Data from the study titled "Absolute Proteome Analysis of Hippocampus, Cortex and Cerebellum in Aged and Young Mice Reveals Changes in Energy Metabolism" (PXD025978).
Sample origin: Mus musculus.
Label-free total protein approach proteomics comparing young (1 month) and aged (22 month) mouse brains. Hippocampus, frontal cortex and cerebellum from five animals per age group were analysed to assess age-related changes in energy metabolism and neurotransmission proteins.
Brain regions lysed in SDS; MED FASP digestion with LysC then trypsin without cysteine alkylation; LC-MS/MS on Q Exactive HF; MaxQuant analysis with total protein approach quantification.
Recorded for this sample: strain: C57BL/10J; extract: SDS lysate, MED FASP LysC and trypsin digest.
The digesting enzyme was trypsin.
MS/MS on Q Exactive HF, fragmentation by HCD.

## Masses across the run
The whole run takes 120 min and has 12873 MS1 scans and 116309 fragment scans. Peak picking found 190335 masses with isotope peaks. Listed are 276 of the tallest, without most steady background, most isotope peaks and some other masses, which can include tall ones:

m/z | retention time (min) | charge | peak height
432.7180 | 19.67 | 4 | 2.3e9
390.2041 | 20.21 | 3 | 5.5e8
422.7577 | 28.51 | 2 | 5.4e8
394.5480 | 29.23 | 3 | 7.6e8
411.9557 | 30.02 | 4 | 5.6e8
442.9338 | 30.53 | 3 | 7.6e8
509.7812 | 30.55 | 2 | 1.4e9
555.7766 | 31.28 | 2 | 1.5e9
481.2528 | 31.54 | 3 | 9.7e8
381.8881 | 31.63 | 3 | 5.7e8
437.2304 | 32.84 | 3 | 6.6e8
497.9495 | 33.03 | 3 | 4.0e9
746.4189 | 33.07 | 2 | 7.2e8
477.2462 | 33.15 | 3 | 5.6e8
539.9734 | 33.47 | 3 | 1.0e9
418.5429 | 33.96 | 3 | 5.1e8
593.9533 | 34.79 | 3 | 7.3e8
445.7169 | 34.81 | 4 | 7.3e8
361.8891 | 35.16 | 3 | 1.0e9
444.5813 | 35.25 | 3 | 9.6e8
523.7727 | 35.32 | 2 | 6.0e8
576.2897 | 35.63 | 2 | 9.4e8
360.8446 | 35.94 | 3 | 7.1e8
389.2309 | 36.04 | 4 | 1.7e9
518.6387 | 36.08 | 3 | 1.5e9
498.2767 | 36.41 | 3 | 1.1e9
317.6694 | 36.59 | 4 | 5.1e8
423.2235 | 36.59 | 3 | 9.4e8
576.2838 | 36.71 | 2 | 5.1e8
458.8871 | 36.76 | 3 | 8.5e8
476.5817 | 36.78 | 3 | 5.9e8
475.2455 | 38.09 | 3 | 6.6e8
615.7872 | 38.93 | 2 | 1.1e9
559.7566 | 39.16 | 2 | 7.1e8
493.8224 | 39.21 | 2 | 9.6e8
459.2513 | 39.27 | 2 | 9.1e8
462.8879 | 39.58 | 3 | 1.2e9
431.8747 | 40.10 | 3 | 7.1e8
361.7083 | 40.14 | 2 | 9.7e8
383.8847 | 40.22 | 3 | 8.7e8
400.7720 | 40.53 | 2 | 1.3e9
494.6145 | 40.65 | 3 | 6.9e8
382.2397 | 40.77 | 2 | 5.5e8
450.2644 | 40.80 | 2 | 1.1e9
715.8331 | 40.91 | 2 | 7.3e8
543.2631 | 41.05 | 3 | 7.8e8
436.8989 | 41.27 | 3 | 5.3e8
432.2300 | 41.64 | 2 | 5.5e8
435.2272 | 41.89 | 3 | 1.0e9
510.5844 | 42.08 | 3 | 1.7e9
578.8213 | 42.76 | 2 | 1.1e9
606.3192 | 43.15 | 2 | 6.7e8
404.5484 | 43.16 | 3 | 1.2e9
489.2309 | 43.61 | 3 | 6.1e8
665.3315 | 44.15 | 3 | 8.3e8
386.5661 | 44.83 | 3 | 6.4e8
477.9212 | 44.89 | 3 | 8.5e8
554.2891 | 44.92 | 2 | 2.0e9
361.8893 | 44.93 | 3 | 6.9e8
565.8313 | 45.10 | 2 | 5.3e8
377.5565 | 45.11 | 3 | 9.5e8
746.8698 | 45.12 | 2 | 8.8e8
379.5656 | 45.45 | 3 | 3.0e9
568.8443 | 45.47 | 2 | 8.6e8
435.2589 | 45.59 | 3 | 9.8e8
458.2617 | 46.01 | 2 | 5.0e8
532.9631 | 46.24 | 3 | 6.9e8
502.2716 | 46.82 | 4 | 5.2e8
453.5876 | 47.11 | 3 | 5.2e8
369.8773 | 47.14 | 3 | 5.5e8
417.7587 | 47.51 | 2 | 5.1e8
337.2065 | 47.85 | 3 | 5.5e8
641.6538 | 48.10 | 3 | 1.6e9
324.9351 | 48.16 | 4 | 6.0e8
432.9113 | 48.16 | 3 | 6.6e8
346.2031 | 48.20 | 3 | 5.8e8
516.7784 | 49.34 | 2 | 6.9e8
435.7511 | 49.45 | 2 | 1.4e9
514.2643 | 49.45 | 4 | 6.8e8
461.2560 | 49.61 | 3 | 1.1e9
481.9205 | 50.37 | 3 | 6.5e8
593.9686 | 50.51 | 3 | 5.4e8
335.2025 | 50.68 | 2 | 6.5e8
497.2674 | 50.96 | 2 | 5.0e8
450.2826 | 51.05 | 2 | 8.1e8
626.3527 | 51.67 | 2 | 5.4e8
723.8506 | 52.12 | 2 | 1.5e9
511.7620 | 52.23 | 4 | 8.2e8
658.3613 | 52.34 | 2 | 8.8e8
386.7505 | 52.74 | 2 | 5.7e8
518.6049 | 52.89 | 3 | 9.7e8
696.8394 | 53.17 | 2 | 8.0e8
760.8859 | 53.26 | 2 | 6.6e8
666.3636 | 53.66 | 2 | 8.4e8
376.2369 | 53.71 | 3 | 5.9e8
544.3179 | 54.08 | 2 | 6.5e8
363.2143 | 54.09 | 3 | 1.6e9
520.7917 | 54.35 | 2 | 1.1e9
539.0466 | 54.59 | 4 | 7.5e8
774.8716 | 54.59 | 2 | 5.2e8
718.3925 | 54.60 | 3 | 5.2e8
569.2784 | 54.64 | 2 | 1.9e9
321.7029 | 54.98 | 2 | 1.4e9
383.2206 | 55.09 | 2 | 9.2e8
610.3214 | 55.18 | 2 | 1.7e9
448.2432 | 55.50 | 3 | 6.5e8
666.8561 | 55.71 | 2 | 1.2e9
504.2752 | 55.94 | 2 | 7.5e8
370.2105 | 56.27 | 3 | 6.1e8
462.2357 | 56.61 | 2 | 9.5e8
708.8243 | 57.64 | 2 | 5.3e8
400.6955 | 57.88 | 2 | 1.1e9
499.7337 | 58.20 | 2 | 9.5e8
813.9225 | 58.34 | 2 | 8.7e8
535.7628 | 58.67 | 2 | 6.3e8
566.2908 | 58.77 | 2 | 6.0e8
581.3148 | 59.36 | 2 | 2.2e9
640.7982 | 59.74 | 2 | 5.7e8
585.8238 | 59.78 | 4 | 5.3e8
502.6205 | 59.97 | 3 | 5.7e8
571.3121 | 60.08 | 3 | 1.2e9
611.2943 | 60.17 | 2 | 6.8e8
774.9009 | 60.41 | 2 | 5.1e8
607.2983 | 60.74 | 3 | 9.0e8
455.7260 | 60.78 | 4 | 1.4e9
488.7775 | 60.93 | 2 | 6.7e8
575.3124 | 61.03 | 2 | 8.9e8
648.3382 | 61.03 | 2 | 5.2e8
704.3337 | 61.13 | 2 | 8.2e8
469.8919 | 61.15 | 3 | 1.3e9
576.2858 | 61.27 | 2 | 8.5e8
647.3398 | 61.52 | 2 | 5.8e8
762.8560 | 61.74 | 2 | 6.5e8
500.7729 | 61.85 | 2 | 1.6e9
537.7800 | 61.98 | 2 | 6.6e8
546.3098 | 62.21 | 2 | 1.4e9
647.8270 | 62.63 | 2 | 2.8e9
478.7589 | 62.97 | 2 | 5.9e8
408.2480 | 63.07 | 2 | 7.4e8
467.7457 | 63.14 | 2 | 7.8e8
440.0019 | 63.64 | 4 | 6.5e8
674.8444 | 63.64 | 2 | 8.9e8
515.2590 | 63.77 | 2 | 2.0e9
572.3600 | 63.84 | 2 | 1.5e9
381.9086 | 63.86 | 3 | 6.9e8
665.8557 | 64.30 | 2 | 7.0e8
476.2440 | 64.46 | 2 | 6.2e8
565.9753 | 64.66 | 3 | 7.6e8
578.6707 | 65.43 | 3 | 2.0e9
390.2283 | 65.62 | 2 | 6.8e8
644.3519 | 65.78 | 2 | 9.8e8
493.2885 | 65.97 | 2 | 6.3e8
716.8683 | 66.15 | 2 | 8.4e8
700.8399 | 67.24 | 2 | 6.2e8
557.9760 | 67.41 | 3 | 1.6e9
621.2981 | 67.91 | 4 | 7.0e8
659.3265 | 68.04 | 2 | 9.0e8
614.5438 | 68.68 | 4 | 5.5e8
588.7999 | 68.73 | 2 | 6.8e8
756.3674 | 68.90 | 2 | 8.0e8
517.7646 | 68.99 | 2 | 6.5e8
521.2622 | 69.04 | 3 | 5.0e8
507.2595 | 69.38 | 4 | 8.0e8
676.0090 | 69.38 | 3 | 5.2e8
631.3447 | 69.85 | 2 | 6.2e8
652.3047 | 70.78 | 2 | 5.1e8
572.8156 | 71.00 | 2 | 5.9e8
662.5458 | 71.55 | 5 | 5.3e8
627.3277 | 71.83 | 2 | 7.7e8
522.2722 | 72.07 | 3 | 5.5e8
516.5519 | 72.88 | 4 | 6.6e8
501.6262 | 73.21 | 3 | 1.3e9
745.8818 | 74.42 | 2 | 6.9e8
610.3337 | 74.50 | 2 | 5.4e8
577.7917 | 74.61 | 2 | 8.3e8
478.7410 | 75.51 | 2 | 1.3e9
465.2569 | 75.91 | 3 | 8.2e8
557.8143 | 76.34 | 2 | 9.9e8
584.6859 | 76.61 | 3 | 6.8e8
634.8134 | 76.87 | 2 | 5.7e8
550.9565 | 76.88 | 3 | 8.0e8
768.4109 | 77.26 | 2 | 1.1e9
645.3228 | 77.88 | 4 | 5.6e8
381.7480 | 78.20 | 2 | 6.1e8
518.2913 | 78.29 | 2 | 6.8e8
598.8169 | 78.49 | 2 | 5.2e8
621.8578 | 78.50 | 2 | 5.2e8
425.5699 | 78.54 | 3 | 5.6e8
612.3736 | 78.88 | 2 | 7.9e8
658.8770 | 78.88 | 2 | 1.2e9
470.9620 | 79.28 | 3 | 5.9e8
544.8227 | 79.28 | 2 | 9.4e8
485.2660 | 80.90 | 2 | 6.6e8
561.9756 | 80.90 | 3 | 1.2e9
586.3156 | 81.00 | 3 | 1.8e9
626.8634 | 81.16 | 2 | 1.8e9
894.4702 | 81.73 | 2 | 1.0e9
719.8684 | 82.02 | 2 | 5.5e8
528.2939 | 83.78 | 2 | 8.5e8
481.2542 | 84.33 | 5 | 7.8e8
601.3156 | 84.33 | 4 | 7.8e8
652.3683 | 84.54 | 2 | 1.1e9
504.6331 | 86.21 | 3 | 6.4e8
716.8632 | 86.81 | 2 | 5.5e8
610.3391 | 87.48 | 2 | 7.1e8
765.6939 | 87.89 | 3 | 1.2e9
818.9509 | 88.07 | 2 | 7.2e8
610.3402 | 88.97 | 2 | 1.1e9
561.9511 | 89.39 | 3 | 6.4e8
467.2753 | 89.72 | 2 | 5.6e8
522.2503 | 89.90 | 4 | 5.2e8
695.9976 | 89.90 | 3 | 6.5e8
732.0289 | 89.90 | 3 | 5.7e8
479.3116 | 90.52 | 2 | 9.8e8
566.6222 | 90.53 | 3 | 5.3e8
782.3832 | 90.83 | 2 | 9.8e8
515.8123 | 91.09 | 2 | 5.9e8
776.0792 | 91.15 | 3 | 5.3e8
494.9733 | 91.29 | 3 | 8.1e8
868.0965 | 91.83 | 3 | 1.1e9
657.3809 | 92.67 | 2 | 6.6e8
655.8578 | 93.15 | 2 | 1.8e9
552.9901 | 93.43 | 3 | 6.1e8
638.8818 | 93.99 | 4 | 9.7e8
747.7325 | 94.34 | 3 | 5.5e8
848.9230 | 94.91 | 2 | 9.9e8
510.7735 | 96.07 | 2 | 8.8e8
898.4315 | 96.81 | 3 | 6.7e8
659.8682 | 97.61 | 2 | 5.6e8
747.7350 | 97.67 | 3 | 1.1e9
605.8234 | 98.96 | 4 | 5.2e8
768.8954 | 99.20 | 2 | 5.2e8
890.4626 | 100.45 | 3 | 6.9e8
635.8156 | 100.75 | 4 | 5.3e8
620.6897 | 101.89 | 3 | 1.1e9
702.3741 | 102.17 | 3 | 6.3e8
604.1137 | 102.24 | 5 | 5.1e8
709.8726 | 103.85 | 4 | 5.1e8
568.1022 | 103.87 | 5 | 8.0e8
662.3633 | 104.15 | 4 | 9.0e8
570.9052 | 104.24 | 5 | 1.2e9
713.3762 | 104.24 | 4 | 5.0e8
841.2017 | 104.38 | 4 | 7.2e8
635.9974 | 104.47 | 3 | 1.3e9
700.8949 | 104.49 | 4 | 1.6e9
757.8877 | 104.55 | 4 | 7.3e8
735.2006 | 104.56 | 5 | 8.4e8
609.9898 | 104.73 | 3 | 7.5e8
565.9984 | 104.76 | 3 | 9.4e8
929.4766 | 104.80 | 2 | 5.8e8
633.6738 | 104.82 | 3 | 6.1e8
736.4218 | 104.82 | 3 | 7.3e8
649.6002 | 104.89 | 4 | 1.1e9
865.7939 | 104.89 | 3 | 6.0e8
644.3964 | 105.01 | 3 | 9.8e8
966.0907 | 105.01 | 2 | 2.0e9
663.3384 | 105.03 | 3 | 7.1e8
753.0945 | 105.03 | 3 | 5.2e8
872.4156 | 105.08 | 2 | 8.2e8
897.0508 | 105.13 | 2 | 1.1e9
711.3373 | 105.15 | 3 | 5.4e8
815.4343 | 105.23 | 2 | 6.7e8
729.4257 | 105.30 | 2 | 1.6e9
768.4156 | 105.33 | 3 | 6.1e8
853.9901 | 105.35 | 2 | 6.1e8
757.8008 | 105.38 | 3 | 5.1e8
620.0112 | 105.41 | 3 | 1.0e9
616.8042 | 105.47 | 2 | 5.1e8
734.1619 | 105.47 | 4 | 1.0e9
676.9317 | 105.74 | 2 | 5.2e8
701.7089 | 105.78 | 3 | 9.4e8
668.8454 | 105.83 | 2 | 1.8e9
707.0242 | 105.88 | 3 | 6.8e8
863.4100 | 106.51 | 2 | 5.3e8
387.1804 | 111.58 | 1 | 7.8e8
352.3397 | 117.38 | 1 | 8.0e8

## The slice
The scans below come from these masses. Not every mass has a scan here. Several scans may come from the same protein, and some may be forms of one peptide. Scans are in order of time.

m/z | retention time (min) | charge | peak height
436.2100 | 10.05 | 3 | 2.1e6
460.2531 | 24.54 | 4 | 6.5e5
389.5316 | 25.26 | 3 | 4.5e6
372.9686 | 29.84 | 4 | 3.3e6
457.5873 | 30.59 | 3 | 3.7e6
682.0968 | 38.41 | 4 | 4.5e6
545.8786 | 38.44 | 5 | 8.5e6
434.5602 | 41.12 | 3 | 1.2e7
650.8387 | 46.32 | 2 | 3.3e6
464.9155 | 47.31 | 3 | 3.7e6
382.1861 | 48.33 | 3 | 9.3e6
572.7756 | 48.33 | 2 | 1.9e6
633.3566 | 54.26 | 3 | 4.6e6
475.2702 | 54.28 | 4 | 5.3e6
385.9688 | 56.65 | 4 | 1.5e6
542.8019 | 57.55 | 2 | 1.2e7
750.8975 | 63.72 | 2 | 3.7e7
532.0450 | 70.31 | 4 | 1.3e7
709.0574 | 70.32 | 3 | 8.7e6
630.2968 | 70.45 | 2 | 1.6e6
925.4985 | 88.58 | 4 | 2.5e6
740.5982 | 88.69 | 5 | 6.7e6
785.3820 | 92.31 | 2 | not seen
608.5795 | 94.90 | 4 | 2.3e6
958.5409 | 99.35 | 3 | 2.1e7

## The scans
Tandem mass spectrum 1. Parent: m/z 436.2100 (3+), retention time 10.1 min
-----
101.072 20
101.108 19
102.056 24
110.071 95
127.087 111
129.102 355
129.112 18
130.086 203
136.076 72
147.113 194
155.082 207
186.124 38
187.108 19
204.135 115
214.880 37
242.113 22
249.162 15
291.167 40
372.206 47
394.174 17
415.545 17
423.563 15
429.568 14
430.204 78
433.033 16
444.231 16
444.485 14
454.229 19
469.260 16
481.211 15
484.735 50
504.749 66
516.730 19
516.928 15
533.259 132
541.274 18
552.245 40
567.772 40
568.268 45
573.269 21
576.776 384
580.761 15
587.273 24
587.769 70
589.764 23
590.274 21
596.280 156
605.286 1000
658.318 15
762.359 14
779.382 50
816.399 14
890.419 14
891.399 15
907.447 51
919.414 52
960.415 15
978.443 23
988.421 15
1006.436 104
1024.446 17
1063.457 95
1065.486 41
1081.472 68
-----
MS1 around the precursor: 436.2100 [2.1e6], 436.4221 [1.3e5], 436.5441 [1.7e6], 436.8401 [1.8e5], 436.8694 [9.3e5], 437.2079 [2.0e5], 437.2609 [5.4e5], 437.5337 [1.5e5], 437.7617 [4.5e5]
Assigned peaks: 147.113 (y1 +K); 204.135 (y2 +G); 291.167 (y3 +S); 394.174 (y4 +C); 481.211 (y5 +S); 552.245 (y6 +A); 779.382 (y8 +AR); 907.447 (y9 +Q); 454.229 (y9^2); 504.749 (y10^2 +T); 533.259 (y11^2 +G); 576.776 (y12^2 +S); 605.286 (y13^2 +G); 155.082 (b2 +PG); 242.113 (b3 +S); 580.761 (b13^2); 129.102 (y1-H2O); 130.086 (y1-NH3); 186.124 (y2-H2O); 187.108 (y2-NH3); 762.359 (y8-NH3); 890.419 (y9-NH3); 567.772 (y12-H2O^2); 568.268 (y12-NH3^2); 596.280 (y13-H2O^2); 127.087 (a2); 430.204 (prec-H2O^3); 101.072 (imm. Q); 101.108 (imm. K); 129.112 (imm. R)
Leading candidate: PGSGTQARASCSGK [99%]

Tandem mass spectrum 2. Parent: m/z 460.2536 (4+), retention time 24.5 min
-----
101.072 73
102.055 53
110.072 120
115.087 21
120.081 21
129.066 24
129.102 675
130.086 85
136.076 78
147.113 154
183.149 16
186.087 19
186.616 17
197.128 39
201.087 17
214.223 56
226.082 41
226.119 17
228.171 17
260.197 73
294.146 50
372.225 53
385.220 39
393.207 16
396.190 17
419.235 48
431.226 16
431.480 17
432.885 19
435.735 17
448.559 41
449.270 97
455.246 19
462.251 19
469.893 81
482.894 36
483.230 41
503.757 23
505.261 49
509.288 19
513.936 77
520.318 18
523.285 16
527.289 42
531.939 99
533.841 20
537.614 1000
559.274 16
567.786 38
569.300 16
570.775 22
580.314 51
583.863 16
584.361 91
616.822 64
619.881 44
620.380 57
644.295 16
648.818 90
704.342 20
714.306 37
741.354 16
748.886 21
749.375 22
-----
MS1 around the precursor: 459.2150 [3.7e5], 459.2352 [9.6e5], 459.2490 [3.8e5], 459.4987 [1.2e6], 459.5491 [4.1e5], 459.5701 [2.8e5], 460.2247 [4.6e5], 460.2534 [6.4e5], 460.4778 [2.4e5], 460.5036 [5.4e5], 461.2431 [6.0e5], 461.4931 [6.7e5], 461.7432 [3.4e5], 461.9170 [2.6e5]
Assigned peaks: no assignments
Leading candidate: unknown

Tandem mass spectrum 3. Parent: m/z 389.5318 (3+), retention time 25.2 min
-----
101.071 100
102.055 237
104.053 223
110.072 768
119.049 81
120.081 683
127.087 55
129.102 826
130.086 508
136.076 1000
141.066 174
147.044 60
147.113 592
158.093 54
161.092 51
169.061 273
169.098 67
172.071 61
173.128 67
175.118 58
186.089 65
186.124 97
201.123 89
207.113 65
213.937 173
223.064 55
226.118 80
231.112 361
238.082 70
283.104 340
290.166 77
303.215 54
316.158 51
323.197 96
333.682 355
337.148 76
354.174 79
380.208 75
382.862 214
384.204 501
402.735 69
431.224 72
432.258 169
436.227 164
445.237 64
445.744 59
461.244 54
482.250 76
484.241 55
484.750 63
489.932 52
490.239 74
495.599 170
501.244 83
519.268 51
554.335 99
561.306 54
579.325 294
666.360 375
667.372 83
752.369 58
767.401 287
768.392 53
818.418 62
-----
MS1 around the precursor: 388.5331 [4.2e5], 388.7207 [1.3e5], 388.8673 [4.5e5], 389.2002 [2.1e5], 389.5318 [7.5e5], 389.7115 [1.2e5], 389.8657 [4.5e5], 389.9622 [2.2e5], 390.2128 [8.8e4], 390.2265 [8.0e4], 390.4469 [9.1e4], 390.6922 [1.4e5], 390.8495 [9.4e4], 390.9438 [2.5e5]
Assigned peaks: 147.113 (y1 +K); 303.215 (y2 +R); 432.258 (y3 +E); 579.325 (y4 +F); 290.166 (y4^2); 666.360 (y5 +S); 333.682 (y5^2); 767.401 (y6 +T); 384.204 (y6^2); 519.268 (y9^2 +GNV); 129.102 (y1-H2O); 130.086 (y1-NH3); 561.306 (y4-H2O); 482.250 (y8-NH3^2); 169.061 (b2-H2O); 283.104 (b3-H2O); 102.055 (a1); 172.071 (GN internal); 173.128 (VT-CO internal); 201.123 (VT internal); 120.081 (imm. F)
Leading candidate: EGNVTSFERK [99%]

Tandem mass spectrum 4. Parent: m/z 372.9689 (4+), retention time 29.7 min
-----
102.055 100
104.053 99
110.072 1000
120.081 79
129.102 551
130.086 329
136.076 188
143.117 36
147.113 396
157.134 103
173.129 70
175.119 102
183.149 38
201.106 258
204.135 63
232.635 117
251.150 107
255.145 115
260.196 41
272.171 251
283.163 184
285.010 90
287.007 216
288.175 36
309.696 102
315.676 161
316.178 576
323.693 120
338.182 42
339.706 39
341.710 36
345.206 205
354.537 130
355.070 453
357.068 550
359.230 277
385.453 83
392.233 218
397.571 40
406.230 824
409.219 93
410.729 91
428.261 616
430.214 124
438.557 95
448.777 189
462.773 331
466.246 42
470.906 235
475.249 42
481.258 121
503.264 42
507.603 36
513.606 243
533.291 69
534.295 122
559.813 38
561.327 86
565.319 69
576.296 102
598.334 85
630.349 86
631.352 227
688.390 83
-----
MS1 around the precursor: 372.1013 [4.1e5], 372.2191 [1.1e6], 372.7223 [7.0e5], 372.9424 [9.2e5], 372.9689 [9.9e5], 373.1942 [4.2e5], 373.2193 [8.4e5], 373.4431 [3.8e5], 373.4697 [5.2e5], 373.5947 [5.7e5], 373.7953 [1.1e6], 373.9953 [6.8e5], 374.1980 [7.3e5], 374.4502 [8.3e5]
Assigned peaks: 175.119 (y1 +R); 272.171 (y2 +P); 428.261 (y4 +GV); 565.319 (y5 +H); 283.163 (y5^2); 339.706 (y6^2 +I); 341.710 (b6^2); 406.230 (b7^2 +E); 462.773 (b8^2 +I); 354.537 (b9^3 +H); 559.813 (b10^2 +G); 255.145 (y2-NH3); 481.258 (b4-NH3); 102.055 (imm. E); 110.072 (imm. H)
Leading candidate: ARNRLAEIHGVPR [99%]

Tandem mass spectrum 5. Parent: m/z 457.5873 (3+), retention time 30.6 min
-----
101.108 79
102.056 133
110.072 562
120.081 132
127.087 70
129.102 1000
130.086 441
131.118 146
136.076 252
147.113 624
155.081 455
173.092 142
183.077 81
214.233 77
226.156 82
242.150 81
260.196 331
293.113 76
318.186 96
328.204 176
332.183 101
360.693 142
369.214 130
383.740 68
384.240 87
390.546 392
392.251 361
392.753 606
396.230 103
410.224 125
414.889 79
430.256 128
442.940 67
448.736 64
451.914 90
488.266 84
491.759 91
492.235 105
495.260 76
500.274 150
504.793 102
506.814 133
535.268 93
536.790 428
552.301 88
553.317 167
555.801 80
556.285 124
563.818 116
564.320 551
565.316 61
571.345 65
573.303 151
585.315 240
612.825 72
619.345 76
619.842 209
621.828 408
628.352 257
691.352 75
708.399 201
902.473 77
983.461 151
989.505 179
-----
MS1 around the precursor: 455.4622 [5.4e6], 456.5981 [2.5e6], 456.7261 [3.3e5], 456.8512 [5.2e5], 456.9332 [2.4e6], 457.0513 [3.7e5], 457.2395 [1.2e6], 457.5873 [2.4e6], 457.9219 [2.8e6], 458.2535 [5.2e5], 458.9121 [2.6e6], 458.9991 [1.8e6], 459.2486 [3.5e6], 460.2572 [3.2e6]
Assigned peaks: 147.113 (y1 +K); 260.196 (y2 +L); 552.301 (y4 +YE); 708.399 (y6 +GV); 902.473 (y8 +GH); 989.505 (y9 +S); 495.260 (y9^2); 573.303 (y11^2 +GV); 621.828 (y12^2 +P); 414.889 (y12^3); 226.156 (b2 +KP); 332.183 (b7^2); 360.693 (b8^2 +G); 410.224 (b9^2 +V); 491.759 (b10^2 +Y); 556.285 (b11^2 +E); 612.825 (b12^2 +L); 129.102 (y1-H2O); 130.086 (y1-NH3); 535.268 (y4-NH3); 101.108 (a1); 451.914 (prec-NH3^3); 102.056 (imm. E); 110.072 (imm. H); 136.076 (imm. Y)
Leading candidate: KPGVSGHGVYELK [99%]

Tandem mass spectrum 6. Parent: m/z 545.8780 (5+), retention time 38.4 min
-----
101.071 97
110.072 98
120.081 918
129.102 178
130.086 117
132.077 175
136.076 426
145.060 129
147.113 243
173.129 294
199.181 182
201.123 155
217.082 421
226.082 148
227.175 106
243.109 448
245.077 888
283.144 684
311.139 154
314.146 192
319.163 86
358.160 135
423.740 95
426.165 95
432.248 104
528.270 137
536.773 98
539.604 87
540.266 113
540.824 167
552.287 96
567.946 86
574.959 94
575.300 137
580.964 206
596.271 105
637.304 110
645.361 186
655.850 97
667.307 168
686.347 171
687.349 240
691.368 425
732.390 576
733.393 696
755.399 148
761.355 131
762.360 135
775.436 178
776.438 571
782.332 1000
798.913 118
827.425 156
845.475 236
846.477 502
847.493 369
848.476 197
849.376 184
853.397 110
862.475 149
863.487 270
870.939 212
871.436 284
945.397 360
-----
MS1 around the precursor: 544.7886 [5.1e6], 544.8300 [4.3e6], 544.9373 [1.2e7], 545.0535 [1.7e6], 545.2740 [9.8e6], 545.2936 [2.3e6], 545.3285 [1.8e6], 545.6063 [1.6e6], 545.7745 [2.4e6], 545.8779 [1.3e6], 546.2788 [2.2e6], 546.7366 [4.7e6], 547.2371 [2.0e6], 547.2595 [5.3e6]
Assigned peaks: 147.113 (y1 +K); 540.824 (y9^2); 655.850 (y11^2 +DD); 691.368 (y12^2 +A); 755.399 (y13^2 +Q); 798.913 (y14^2 +S); 827.425 (y15^2 +G); 870.939 (y16^2 +S); 580.964 (y16^3); 637.304 (b6); 129.102 (y1-H2O); 130.086 (y1-NH3); 853.397 (b8-H2O); 101.071 (imm. Q); 110.072 (imm. H); 120.081 (imm. F); 871.436 (y16^2+i)
Leading candidate: NLHQSGFSLSGSQADDHIARRTAQK at M+1 [90%]

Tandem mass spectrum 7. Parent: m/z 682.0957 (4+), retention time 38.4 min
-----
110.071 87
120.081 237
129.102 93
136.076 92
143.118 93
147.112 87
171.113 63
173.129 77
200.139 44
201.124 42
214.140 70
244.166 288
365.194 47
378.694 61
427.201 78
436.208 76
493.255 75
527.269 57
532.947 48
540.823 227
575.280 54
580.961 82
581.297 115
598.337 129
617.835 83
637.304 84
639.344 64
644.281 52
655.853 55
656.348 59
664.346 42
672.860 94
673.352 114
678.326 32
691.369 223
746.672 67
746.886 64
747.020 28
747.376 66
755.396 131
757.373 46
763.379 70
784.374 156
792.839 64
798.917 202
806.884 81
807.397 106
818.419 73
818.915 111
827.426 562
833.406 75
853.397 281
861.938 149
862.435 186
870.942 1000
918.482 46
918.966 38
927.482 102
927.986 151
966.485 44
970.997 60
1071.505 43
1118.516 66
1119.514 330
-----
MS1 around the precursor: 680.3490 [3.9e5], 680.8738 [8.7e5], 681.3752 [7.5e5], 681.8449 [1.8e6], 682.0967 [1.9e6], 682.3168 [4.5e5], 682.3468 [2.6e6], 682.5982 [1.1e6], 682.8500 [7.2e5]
Assigned peaks: 147.112 (y1 +K); 540.823 (y9^2); 598.337 (y10^2 +D); 655.853 (y11^2 +D); 691.369 (y12^2 +A); 755.396 (y13^2 +Q); 798.917 (y14^2 +S); 532.947 (y14^3); 827.426 (y15^2 +G); 870.942 (y16^2 +S); 580.961 (y16^3); 927.482 (y17^2 +L); 970.997 (y18^2 +S); 365.194 (b3 +NLH); 493.255 (b4 +Q); 637.304 (b6 +SG); 784.374 (b7 +F); 436.208 (b8^2 +S); 1071.505 (b10 +LS); 129.102 (y1-H2O); 746.886 (y13-NH3^2); 818.419 (y15-H2O^2); 818.915 (y15-NH3^2); 861.938 (y16-H2O^2); 862.435 (y16-NH3^2); 918.482 (y17-H2O^2); 918.966 (y17-NH3^2); 853.397 (b8-H2O); 427.201 (b8-H2O^2); 966.485 (b9-H2O); 527.269 (b10-H2O^2); 200.139 (a2); 173.129 (SL-CO internal); 201.124 (SL internal); 110.071 (imm. H); 120.081 (imm. F); 581.297 (y16^3+i); 927.986 (y17^2+i)
Leading candidate: NLHQSGFSLSGSQADDHIARRTAQK at M+1 [99%]

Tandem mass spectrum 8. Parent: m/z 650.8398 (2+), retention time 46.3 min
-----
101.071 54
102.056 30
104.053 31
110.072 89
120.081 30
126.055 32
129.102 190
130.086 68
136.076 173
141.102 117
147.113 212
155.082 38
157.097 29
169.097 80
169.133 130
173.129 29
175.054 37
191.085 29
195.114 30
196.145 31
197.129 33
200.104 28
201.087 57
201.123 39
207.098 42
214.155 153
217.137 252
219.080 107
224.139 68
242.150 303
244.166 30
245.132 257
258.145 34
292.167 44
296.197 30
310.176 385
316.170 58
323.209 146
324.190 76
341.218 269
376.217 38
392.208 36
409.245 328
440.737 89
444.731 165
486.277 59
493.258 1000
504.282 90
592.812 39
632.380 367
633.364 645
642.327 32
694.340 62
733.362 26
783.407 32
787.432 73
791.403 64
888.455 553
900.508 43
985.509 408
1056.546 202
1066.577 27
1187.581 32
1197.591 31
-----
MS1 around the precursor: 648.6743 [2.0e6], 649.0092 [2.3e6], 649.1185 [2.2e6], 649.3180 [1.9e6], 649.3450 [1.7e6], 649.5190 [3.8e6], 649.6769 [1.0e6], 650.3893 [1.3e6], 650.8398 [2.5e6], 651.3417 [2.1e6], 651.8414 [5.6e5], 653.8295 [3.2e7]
Assigned peaks: 207.098 (y2 +TS); 791.403 (y8); 888.455 (y9 +P); 444.731 (y9^2); 985.509 (y10 +P); 493.258 (y10^2); 1056.546 (y11 +A); 1187.581 (y12 +M); 245.132 (b2 +IM); 316.170 (b3 +A); 217.137 (a2); 642.327 (prec-NH3^2); 104.053 (imm. M)
Leading candidate: IMAPPGGRSNITS [99%]

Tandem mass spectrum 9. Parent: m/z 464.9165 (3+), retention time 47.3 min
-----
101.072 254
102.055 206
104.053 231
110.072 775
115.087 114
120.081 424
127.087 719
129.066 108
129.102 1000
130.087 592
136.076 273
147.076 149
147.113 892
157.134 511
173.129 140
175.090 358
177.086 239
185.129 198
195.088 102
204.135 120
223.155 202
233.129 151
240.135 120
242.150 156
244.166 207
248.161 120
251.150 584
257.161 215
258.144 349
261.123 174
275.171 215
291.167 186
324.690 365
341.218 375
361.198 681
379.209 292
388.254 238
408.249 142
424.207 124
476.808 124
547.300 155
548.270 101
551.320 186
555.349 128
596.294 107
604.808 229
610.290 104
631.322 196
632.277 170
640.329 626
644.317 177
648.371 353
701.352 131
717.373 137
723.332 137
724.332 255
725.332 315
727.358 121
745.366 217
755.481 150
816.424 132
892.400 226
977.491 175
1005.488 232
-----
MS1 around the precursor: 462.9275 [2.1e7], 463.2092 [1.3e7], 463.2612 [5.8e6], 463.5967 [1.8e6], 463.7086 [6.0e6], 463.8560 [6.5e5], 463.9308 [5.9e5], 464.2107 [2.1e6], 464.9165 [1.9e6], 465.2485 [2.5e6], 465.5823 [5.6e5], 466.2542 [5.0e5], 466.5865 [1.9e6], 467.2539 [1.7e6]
Assigned peaks: 147.113 (y1 +K); 275.171 (y2 +Q); 388.254 (y3 +L); 257.161 (b2 +QK); 251.150 (b4^2 +IM); 424.207 (b7^2 +AQM(ox)); 1005.488 (b9 +SA); 129.102 (y1-H2O); 130.087 (y1-NH3); 258.144 (y2-NH3); 240.135 (b2-NH3); 120.081 (b2-H2O^2); 101.072 (a1); 977.491 (a9); 104.053 (imm. M)
Leading candidate: QKIMAQM(ox)SALQK [65%]; or QKIM(ox)AQMSALQK [35%]
The fragments leave the site open.

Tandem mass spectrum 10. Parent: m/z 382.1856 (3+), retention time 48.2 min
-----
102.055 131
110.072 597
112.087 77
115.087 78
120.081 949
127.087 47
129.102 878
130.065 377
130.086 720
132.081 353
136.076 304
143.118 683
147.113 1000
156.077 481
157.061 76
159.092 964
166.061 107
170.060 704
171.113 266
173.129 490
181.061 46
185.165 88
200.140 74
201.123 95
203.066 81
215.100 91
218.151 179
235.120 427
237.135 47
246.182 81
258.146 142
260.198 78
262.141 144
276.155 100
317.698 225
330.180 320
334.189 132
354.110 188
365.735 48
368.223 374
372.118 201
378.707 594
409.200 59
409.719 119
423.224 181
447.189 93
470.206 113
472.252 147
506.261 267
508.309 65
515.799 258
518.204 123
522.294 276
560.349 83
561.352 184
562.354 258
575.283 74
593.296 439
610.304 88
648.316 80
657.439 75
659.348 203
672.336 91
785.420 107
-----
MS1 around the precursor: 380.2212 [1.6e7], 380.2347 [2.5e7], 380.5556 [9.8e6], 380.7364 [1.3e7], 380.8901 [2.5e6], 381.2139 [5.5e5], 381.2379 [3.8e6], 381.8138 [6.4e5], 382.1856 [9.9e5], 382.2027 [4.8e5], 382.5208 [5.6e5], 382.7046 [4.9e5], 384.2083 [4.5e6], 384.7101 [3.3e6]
Assigned peaks: 147.113 (y1 +K); 276.155 (y2 +E); 423.224 (y3 +F); 522.294 (y4 +V); 659.348 (y5 +H); 330.180 (y5^2); 378.707 (y6^2 +P); 129.102 (y1-H2O); 130.086 (y1-NH3); 258.146 (y2-H2O); 334.189 (PHV internal); 102.055 (imm. E); 110.072 (imm. H); 120.081 (imm. F); 159.092 (imm. W)
Leading candidate: WSDPHVFEK [99%]

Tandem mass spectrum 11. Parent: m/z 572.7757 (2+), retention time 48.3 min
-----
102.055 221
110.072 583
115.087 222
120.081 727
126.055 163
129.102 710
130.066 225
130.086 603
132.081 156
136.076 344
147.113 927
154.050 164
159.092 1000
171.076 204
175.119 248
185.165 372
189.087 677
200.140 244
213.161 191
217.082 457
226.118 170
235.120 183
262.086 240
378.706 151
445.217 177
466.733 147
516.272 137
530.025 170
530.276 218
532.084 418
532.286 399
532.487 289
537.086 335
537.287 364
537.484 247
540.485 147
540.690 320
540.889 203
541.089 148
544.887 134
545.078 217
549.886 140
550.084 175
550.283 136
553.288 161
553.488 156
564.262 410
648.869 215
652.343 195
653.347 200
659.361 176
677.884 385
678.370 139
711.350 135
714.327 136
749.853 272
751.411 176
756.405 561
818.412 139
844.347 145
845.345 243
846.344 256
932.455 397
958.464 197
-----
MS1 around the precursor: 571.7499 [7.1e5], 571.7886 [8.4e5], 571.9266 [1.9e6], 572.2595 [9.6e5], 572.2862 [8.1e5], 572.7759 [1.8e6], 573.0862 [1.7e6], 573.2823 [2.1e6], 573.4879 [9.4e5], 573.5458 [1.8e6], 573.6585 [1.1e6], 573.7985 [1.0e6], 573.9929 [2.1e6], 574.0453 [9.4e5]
Assigned peaks: 147.113 (y1 +K); 756.405 (y6); 378.706 (y6^2); 958.464 (y8 +SD); 129.102 (y1-H2O); 130.086 (y1-NH3); 564.262 (prec-NH3^2); 102.055 (imm. E); 110.072 (imm. H); 120.081 (imm. F); 159.092 (imm. W)
Leading candidate: WSDPHVFEK [95%]

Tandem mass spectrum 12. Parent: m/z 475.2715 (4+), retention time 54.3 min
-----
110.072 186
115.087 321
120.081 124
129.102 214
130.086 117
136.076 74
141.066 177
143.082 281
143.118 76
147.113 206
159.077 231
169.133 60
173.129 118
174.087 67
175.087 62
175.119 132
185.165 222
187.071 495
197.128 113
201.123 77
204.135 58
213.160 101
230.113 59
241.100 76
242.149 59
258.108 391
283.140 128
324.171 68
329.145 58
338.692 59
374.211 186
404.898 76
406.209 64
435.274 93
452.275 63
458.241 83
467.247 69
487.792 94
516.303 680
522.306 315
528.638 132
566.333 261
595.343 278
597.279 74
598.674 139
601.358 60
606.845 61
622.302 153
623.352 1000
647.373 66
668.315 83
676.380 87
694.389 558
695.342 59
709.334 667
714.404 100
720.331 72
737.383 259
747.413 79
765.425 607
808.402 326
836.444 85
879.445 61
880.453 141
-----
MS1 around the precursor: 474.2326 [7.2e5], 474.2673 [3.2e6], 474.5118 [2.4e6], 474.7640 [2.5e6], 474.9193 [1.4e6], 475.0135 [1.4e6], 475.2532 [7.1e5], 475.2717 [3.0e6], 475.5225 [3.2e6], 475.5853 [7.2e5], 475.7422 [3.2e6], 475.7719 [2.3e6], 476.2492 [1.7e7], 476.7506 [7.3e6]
Assigned peaks: 175.119 (y1 +R); 452.275 (y8^2); 487.792 (y9^2 +A); 516.303 (y10^2 +G); 601.358 (y12^2 +GL); 714.404 (y14^2 +PE); 528.638 (y15^3 +R); 566.333 (y16^3 +L); 595.343 (y17^3 +S); 174.087 (a2)
Leading candidate: NSLRPEGLGASRTILASR [99%]

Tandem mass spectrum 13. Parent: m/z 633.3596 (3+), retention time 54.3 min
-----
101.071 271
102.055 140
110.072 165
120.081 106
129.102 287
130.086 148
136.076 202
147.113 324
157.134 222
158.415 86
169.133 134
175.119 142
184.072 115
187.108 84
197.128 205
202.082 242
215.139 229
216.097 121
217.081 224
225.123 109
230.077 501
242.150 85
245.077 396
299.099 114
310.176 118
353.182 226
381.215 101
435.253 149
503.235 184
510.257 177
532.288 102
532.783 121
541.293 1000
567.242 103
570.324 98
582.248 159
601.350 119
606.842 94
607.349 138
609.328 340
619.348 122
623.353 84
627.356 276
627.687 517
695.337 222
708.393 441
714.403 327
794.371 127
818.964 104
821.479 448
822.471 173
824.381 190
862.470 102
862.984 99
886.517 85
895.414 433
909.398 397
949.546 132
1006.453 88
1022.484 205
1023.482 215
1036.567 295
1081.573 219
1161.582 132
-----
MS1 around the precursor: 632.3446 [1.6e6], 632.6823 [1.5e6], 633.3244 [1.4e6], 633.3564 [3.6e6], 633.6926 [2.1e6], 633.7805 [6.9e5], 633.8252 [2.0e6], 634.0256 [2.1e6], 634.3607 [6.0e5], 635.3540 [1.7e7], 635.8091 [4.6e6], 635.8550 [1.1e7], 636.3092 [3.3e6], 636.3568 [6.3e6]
Same neutral mass as scan 12, at another charge and at about the same time. The peaks in common include that scan's y1, y12^2 and y14^2.
Assigned peaks: 175.119 (y1 +R); 601.350 (y12^2); 714.403 (y14^2 +PE); 202.082 (b2 +NS); 818.964 (b16^2); 862.470 (b17^2 +S); 886.517 (y8-NH3); 184.072 (b2-H2O); 532.783 (b11-H2O^2); 627.356 (prec-H2O^3); 627.687 (prec-NH3^3); 102.055 (imm. E)
Leading candidate: NSLRPEGLGASRTILASR [90%]

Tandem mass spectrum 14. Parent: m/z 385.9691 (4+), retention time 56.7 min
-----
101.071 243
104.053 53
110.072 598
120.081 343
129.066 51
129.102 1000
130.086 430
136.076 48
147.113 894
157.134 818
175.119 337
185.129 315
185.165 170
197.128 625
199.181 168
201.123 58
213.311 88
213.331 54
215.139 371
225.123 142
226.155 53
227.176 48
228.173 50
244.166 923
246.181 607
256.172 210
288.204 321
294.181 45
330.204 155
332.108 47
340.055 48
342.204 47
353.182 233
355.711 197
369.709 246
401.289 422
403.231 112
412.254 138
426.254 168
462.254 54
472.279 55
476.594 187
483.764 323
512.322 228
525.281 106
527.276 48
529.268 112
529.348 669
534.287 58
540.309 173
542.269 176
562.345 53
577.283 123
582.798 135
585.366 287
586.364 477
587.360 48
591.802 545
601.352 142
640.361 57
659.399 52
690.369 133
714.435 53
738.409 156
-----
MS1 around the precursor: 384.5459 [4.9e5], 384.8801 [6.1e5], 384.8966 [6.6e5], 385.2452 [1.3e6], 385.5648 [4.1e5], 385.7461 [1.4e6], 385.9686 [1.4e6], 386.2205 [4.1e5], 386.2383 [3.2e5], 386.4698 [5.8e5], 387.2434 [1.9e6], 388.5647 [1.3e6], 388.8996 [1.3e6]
Assigned peaks: 147.113 (y1 +K); 246.181 (y2 +V); 462.254 (y4 +TD); 577.283 (y5 +D); 690.369 (y6 +L); 476.594 (y12^3); 714.435 (b6); 426.254 (b7^2 +H); 540.309 (b9^2 +LD); 129.102 (y1-H2O); 130.086 (y1-NH3); 228.173 (y2-H2O); 185.165 (a2); 332.108 (DTD internal); 104.053 (imm. M); 110.072 (imm. H)
Leading candidate: LVRLMTHLDTDVK [99%]

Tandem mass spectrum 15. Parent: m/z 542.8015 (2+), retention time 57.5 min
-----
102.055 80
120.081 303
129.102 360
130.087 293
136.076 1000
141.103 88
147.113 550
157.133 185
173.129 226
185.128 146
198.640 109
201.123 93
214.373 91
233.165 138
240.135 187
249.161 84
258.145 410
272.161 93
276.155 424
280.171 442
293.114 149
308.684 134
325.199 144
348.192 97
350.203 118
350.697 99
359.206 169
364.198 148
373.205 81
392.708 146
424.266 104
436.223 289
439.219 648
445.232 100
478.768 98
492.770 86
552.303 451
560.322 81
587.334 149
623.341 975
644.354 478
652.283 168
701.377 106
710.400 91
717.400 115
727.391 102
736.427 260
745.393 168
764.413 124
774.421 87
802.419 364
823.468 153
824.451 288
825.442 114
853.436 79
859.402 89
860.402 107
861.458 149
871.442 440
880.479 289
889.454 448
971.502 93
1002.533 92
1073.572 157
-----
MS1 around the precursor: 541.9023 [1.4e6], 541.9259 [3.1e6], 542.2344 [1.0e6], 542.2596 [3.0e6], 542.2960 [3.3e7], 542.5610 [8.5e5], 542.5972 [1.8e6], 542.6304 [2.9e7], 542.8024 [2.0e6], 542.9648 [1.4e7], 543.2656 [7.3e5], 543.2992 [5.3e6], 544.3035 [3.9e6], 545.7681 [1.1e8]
Assigned peaks: 147.113 (y1 +K); 710.400 (y5); 824.451 (y6 +N); 971.502 (y7 +F); 129.102 (y1-H2O); 130.087 (y1-NH3); 233.165 (a2); 120.081 (imm. F); 136.076 (imm. Y)
Leading candidate: IFNFYPRK [70%]; or IFGGFLM(ox)RK [20%]
The fragments do not clearly separate these candidates.

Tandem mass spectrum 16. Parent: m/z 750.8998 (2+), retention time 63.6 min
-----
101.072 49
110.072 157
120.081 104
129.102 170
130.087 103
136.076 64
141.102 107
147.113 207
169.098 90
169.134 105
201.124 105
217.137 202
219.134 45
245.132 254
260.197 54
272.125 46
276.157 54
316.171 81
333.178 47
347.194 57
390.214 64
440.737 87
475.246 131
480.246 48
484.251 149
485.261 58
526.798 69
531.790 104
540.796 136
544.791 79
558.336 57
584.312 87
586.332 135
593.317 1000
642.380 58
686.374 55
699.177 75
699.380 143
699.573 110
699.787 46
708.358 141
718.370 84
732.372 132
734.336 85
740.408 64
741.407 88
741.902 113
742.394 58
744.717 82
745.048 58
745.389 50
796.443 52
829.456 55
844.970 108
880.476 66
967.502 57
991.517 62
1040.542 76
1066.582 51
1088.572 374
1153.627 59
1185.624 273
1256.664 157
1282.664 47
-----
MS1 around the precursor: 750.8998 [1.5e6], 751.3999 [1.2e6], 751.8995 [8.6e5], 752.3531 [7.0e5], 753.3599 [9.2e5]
Compared with scan 8, the neutral mass is about 200.12 Da heavier. The peaks in common include that scan's b2 and b3. Moved by the same mass, divided by the ion's charge: scan 8's y8 to 991.517 (y10 here), y9 to 1088.572 (y11 here), y9^2 to 544.791 (y11^2 here), y10 to 1185.624 (y12 here), y10^2 to 593.317 (y12^2 here).
Assigned peaks: 219.134 (y2 +LS); 991.517 (y10); 1088.572 (y11 +P); 544.791 (y11^2); 1185.624 (y12 +P); 593.317 (y12^2); 1256.664 (y13 +A); 245.132 (b2 +IM); 316.171 (b3 +A); 1282.664 (b13); 201.124 (y2-H2O); 584.312 (y12-H2O^2); 217.137 (a2); 141.102 (AP-CO internal); 169.098 (AP internal)
Leading candidate: IMAPPGGRSNITSLS [90%]

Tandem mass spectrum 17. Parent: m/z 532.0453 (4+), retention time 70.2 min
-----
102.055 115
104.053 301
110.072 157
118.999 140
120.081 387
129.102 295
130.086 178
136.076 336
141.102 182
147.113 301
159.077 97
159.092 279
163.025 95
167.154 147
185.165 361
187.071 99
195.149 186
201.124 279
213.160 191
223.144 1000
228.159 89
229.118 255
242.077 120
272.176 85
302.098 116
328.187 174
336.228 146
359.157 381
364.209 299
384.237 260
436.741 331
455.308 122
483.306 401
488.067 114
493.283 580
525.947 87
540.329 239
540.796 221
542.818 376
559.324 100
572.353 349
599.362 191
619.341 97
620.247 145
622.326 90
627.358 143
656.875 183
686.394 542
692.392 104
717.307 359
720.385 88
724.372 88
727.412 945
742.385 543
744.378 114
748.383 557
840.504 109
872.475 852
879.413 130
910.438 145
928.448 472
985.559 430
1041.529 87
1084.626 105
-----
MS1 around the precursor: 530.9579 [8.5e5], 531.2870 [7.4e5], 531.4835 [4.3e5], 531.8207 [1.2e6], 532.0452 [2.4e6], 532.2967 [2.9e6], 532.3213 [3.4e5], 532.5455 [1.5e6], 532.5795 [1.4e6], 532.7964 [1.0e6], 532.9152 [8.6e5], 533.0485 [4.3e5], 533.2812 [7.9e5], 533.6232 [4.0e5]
Assigned peaks: 147.113 (y1 +K); 572.353 (y5); 686.394 (y6 +N); 872.475 (y7 +W); 436.741 (y7^2); 985.559 (y8 +I); 493.283 (y8^2); 1084.626 (y9 +V); 542.818 (y9^2); 599.362 (y10^2 +L); 656.875 (y11^2 +D); 692.392 (y12^2 +A); 384.237 (b4); 483.306 (b5 +V); 540.329 (b6 +G); 627.358 (b7 +S); 742.385 (b8 +D); 928.448 (b10 +AD); 1041.529 (b11 +L); 720.385 (b14^2 +VIW); 129.102 (y1-H2O); 130.086 (y1-NH3); 724.372 (b8-H2O); 910.438 (b10-H2O); 455.308 (a5); 159.077 (DA-CO internal); 185.165 (LV-CO internal); 187.071 (DA internal); 201.124 (DL-CO internal); 213.160 (LV internal); 229.118 (DL internal); 302.098 (DAD internal); 328.187 (DLV internal); 359.157 (VGSD internal); 159.092 (imm. W)
Leading candidate: GRVAVGSDADLVIWNPRATK [99%]

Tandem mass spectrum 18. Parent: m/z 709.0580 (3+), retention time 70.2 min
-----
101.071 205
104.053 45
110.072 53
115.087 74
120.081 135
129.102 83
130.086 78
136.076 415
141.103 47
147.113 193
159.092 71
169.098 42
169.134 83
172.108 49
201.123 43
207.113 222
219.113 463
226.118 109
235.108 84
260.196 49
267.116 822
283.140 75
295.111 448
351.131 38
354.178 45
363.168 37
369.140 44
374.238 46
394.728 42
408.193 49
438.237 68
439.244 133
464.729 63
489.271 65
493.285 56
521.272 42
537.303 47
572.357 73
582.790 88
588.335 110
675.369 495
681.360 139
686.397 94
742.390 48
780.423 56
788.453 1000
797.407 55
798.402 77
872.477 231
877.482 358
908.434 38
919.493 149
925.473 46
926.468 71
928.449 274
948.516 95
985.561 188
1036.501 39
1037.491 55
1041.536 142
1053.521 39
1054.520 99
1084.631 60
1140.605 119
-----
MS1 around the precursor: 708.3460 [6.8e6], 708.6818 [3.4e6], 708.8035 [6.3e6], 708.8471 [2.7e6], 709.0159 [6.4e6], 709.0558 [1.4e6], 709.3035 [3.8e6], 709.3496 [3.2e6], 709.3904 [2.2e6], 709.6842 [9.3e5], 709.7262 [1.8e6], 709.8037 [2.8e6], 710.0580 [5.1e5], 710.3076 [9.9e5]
The same neutral mass as scan 17, in a different charge state and at about the same time. Recurring here: that scan's b11, y1, y5, y6, y7, y8, y8^2 and y9.
Assigned peaks: 147.113 (y1 +K); 572.357 (y5); 686.397 (y6 +N); 872.477 (y7 +W); 985.561 (y8 +I); 493.285 (y8^2); 1084.631 (y9 +V); 742.390 (b8); 928.449 (b10 +AD); 464.729 (b10^2); 1041.536 (b11 +L); 521.272 (b11^2); 1140.605 (b12 +V); 129.102 (y1-H2O); 130.086 (y1-NH3); 159.092 (imm. W)
Leading candidate: GRVAVGSDADLVIWNPRATK [90%]
Another precursor seems to contribute: ESTSFQDVGPQAPVGSVYQK (3+), giving 438.237 (y3); 537.303 (y4); 681.360 (y6); 780.423 (y7); 877.482 (y8); 948.516 (y9)

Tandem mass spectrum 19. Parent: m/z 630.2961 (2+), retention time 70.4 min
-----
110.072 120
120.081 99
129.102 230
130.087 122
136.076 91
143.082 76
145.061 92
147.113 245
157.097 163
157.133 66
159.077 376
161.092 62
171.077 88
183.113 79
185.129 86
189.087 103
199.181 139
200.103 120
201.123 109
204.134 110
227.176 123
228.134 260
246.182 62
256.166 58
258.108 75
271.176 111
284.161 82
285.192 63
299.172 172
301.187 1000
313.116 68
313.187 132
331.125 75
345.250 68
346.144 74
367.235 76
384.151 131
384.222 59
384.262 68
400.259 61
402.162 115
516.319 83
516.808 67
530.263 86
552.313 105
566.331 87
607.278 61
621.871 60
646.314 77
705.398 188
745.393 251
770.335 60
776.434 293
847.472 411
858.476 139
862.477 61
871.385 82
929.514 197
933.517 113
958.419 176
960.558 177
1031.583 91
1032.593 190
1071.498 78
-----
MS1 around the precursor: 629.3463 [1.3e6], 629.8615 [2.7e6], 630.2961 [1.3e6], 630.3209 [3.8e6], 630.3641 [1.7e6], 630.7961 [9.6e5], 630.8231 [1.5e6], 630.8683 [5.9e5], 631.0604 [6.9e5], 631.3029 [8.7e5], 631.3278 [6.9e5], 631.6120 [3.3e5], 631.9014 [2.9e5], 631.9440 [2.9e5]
Assigned peaks: 147.113 (y1 +K); 607.278 (y5); 770.335 (y6 +Y); 871.385 (y7 +T); 958.419 (y8 +S); 1071.498 (y9 +L); 189.087 (b2 +ST); 129.102 (y1-H2O); 130.087 (y1-NH3); 171.077 (b2-H2O); 284.161 (b3-H2O); 161.092 (a2); 136.076 (imm. Y)
Leading candidate: STLSTYLEDCK [90%]

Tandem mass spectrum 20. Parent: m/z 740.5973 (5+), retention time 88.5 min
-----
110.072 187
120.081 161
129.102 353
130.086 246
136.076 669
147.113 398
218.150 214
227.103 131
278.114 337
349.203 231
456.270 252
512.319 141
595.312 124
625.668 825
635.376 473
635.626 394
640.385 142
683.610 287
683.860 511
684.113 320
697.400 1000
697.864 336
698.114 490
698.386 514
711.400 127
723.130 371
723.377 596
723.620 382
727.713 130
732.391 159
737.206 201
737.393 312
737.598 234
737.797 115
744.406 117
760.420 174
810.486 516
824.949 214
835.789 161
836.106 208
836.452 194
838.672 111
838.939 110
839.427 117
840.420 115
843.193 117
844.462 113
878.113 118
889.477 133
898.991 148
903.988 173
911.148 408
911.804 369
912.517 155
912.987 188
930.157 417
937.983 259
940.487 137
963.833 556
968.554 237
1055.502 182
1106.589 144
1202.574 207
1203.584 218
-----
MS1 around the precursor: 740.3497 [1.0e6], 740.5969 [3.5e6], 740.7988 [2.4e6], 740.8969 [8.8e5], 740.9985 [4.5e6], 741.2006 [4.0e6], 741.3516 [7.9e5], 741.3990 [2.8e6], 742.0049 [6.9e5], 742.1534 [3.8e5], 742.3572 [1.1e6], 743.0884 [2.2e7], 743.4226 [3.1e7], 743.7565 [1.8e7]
Assigned peaks: 147.113 (y1 +K); 218.150 (y2 +A); 760.420 (y14^2); 824.949 (y15^2 +E); 889.477 (y16^2 +E); 625.668 (y17^3 +P); 1106.589 (y20^2 +LSH); 911.148 (y25^3); 930.157 (y26^3 +G); 963.833 (y27^3 +T); 512.319 (b4); 640.385 (b5 +Q); 697.400 (b6 +G); 349.203 (b6^2); 810.486 (b7 +I); 456.270 (b8^2 +T); 968.554 (b9 +G); 744.406 (b14^2); 844.462 (b16^2 +LS); 912.987 (b17^2 +H); 129.102 (y1-H2O); 130.086 (y1-NH3); 903.988 (b17-H2O^2); 227.103 (PE internal); 110.072 (imm. H); 136.076 (imm. Y)
Leading candidate: RLLEQGITGPEGHVLSHPEEVEAEAVYRAVTIAK [90%]

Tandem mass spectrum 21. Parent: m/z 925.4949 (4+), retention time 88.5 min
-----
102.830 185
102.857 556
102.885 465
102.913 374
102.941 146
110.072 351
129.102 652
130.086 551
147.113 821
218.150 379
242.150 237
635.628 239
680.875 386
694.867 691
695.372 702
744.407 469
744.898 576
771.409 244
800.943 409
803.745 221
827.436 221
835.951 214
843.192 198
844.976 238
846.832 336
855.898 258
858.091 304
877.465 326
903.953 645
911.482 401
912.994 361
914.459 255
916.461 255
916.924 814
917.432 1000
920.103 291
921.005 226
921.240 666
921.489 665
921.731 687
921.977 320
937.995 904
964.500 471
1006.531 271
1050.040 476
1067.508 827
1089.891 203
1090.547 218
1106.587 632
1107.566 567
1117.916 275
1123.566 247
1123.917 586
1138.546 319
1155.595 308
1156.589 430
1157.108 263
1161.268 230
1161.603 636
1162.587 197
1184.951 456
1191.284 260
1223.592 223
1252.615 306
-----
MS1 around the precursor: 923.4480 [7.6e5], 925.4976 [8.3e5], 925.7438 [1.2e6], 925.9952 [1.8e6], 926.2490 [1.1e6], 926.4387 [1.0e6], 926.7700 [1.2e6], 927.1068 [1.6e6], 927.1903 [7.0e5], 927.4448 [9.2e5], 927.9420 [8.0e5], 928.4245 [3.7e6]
Same neutral mass as scan 20, in a different charge state and at about the same time. Recurring here: that scan's b14^2, b17^2, y1, y2 and y20^2.
Assigned peaks: 147.113 (y1 +K); 218.150 (y2 +A); 937.995 (y17^2); 1006.531 (y18^2 +H); 1050.040 (y19^2 +S); 1106.587 (y20^2 +L); 694.867 (b13^2); 744.407 (b14^2 +V); 800.943 (b15^2 +L); 912.994 (b17^2 +SH); 1090.547 (b20^2 +PEE); 1089.891 (b30^3); 1123.566 (b31^3 +T); 1161.268 (b32^3 +I); 1184.951 (b33^3 +A); 129.102 (y1-H2O); 130.086 (y1-NH3); 835.951 (b16-NH3^2); 921.005 (prec-H2O^4); 921.240 (prec-NH3^4); 110.072 (imm. H); 695.372 (b13^2+i); 921.489 (prec-NH3^4+i); 1161.603 (b32^3+i)
Leading candidate: RLLEQGITGPEGHVLSHPEEVEAEAVYRAVTIAK [90%]

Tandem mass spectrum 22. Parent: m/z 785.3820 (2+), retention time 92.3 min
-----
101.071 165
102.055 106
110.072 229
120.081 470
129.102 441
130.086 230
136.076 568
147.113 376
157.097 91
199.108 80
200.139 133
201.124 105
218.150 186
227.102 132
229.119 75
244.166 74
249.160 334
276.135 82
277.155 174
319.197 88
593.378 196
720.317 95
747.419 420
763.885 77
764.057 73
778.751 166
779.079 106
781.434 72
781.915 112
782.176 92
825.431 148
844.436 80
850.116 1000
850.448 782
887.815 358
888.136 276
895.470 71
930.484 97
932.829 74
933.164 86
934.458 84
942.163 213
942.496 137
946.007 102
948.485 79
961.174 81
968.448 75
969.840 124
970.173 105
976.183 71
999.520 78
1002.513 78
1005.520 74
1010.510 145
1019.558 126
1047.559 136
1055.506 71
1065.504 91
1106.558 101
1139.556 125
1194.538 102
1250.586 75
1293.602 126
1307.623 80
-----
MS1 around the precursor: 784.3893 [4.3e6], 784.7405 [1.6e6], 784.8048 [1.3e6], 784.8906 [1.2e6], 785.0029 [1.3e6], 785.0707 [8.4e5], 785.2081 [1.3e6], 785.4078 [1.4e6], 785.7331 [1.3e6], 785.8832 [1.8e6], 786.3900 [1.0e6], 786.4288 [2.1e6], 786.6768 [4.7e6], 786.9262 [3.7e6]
Assigned peaks: 147.113 (y1 +K); 720.317 (y5); 934.458 (y7 +TI); 1065.504 (y8 +M); 1194.538 (y9 +E); 1293.602 (y10 +V); 277.155 (b2 +YI); 850.448 (b7); 129.102 (y1-H2O); 130.086 (y1-NH3); 249.160 (a2); 102.055 (imm. E); 136.076 (imm. Y)
Leading candidate: YIVEMTIWEEEK [99%]

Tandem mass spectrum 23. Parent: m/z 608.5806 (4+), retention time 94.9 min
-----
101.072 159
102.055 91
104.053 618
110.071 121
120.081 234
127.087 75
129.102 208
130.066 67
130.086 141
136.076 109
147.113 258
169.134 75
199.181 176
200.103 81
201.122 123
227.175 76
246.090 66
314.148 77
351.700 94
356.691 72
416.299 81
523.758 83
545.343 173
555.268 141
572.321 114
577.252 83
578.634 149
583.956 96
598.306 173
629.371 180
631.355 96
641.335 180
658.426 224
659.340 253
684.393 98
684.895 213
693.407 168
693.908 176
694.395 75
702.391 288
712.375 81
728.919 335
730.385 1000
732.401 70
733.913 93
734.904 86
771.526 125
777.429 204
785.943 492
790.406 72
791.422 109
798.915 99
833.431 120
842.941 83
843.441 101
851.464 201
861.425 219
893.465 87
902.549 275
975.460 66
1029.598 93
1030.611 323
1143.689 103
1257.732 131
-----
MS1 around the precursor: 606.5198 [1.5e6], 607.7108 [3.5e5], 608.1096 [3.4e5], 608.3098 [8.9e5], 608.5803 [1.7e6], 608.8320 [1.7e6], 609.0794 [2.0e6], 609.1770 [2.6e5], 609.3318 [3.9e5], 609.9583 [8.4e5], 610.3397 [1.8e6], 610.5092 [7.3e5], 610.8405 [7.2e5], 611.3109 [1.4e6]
Assigned peaks: 147.113 (y1 +K); 416.299 (y3 +RL); 545.343 (y4 +E); 658.426 (y5 +L); 902.549 (y7 +ML); 1030.611 (y8 +Q); 1143.689 (y9 +I); 1257.732 (y10 +N); 629.371 (y10^2); 693.407 (y11^2 +Q); 728.919 (y12^2 +A); 785.943 (y13^2 +N); 851.464 (y14^2 +M); 572.321 (b6); 659.340 (b7 +S); 730.385 (b8 +A); 861.425 (b9 +M); 975.460 (b10 +N); 523.758 (b11^2 +A); 129.102 (y1-H2O); 130.086 (y1-NH3); 684.393 (y11-H2O^2); 684.895 (y11-NH3^2); 777.429 (y13-NH3^2); 842.941 (y14-NH3^2); 641.335 (b7-H2O); 712.375 (b8-H2O); 356.691 (b8-H2O^2); 631.355 (a7); 702.391 (a8); 833.431 (a9); 199.181 (LL-CO internal); 200.103 (AQ internal); 227.175 (LL internal); 246.090 (MN internal); 314.148 (NAQ internal); 101.072 (imm. Q); 102.055 (imm. E); 104.053 (imm. M); 693.908 (y11^2+i); 843.441 (y14-NH3^2+i)
Leading candidate: ASRLGSSAMNAQNIQMLLERLK [99%]

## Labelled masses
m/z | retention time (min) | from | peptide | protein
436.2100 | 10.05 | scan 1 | PGSGTQARASCSGK | Dpysl4
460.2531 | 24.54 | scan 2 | no label | -
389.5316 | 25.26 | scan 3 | EGNVTSFERK | Mrs2
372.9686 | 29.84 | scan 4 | ARNRLAEIHGVPR | Dpysl4
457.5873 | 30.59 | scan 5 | KPGVSGHGVYELK | Ubr1
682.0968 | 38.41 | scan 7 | NLHQSGFSLSGSQADDHIARRTAQK at M+1 | Dpysl4
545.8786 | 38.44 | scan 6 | NLHQSGFSLSGSQADDHIARRTAQK at M+1 | Dpysl4
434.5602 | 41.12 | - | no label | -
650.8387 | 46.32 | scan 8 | IMAPPGGRSNITS | Dpysl4
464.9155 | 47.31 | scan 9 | QKIMAQM(ox)SALQK (site uncertain) | Ubr1
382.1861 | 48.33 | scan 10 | WSDPHVFEK | Mrs2
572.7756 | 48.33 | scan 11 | WSDPHVFEK | Mrs2
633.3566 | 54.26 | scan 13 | NSLRPEGLGASRTILASR | Mrs2
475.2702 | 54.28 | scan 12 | NSLRPEGLGASRTILASR | Mrs2
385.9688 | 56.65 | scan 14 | LVRLMTHLDTDVK | Ric8a
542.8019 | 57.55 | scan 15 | IFNFYPRK (uncertain) | Dpysl4, if the peptide is right
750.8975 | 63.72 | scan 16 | IMAPPGGRSNITSLS | Dpysl4
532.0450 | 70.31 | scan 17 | GRVAVGSDADLVIWNPRATK | Dpysl4
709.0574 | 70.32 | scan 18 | GRVAVGSDADLVIWNPRATK | Dpysl4
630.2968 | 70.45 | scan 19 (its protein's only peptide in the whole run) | STLSTYLEDCK | Commd3 (rests on one peptide)
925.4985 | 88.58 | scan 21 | RLLEQGITGPEGHVLSHPEEVEAEAVYRAVTIAK | Dpysl4
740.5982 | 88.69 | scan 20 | RLLEQGITGPEGHVLSHPEEVEAEAVYRAVTIAK | Dpysl4
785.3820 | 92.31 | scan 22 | YIVEMTIWEEEK | Ubr1
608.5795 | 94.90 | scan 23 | ASRLGSSAMNAQNIQMLLERLK | a variant or close relative of Ubr1
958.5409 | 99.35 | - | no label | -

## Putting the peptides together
- Scans 1, 4, 6, 7, 8, 16, 17, 18, 20 and 21: 7 peptides of Dihydropyrimidinase-related protein 4 (Dpysl4, O35098). These scans cover residues 211-244, 399-418, 484-496, 512-525 and 533-572 of its 572 residues. Scan 15 may belong here too.
- Scans 3, 10, 11, 12 and 13: 3 peptides of Magnesium transporter MRS2 homolog, mitochondrial (Mrs2, Q5NCE8). These scans cover residues 85-94, 264-272 and 417-434 of its 434 residues.
- Scans 5, 9, 22 and 23: 4 peptides of E3 ubiquitin-protein ligase UBR1 (Ubr1, O70481) or of its close relatives.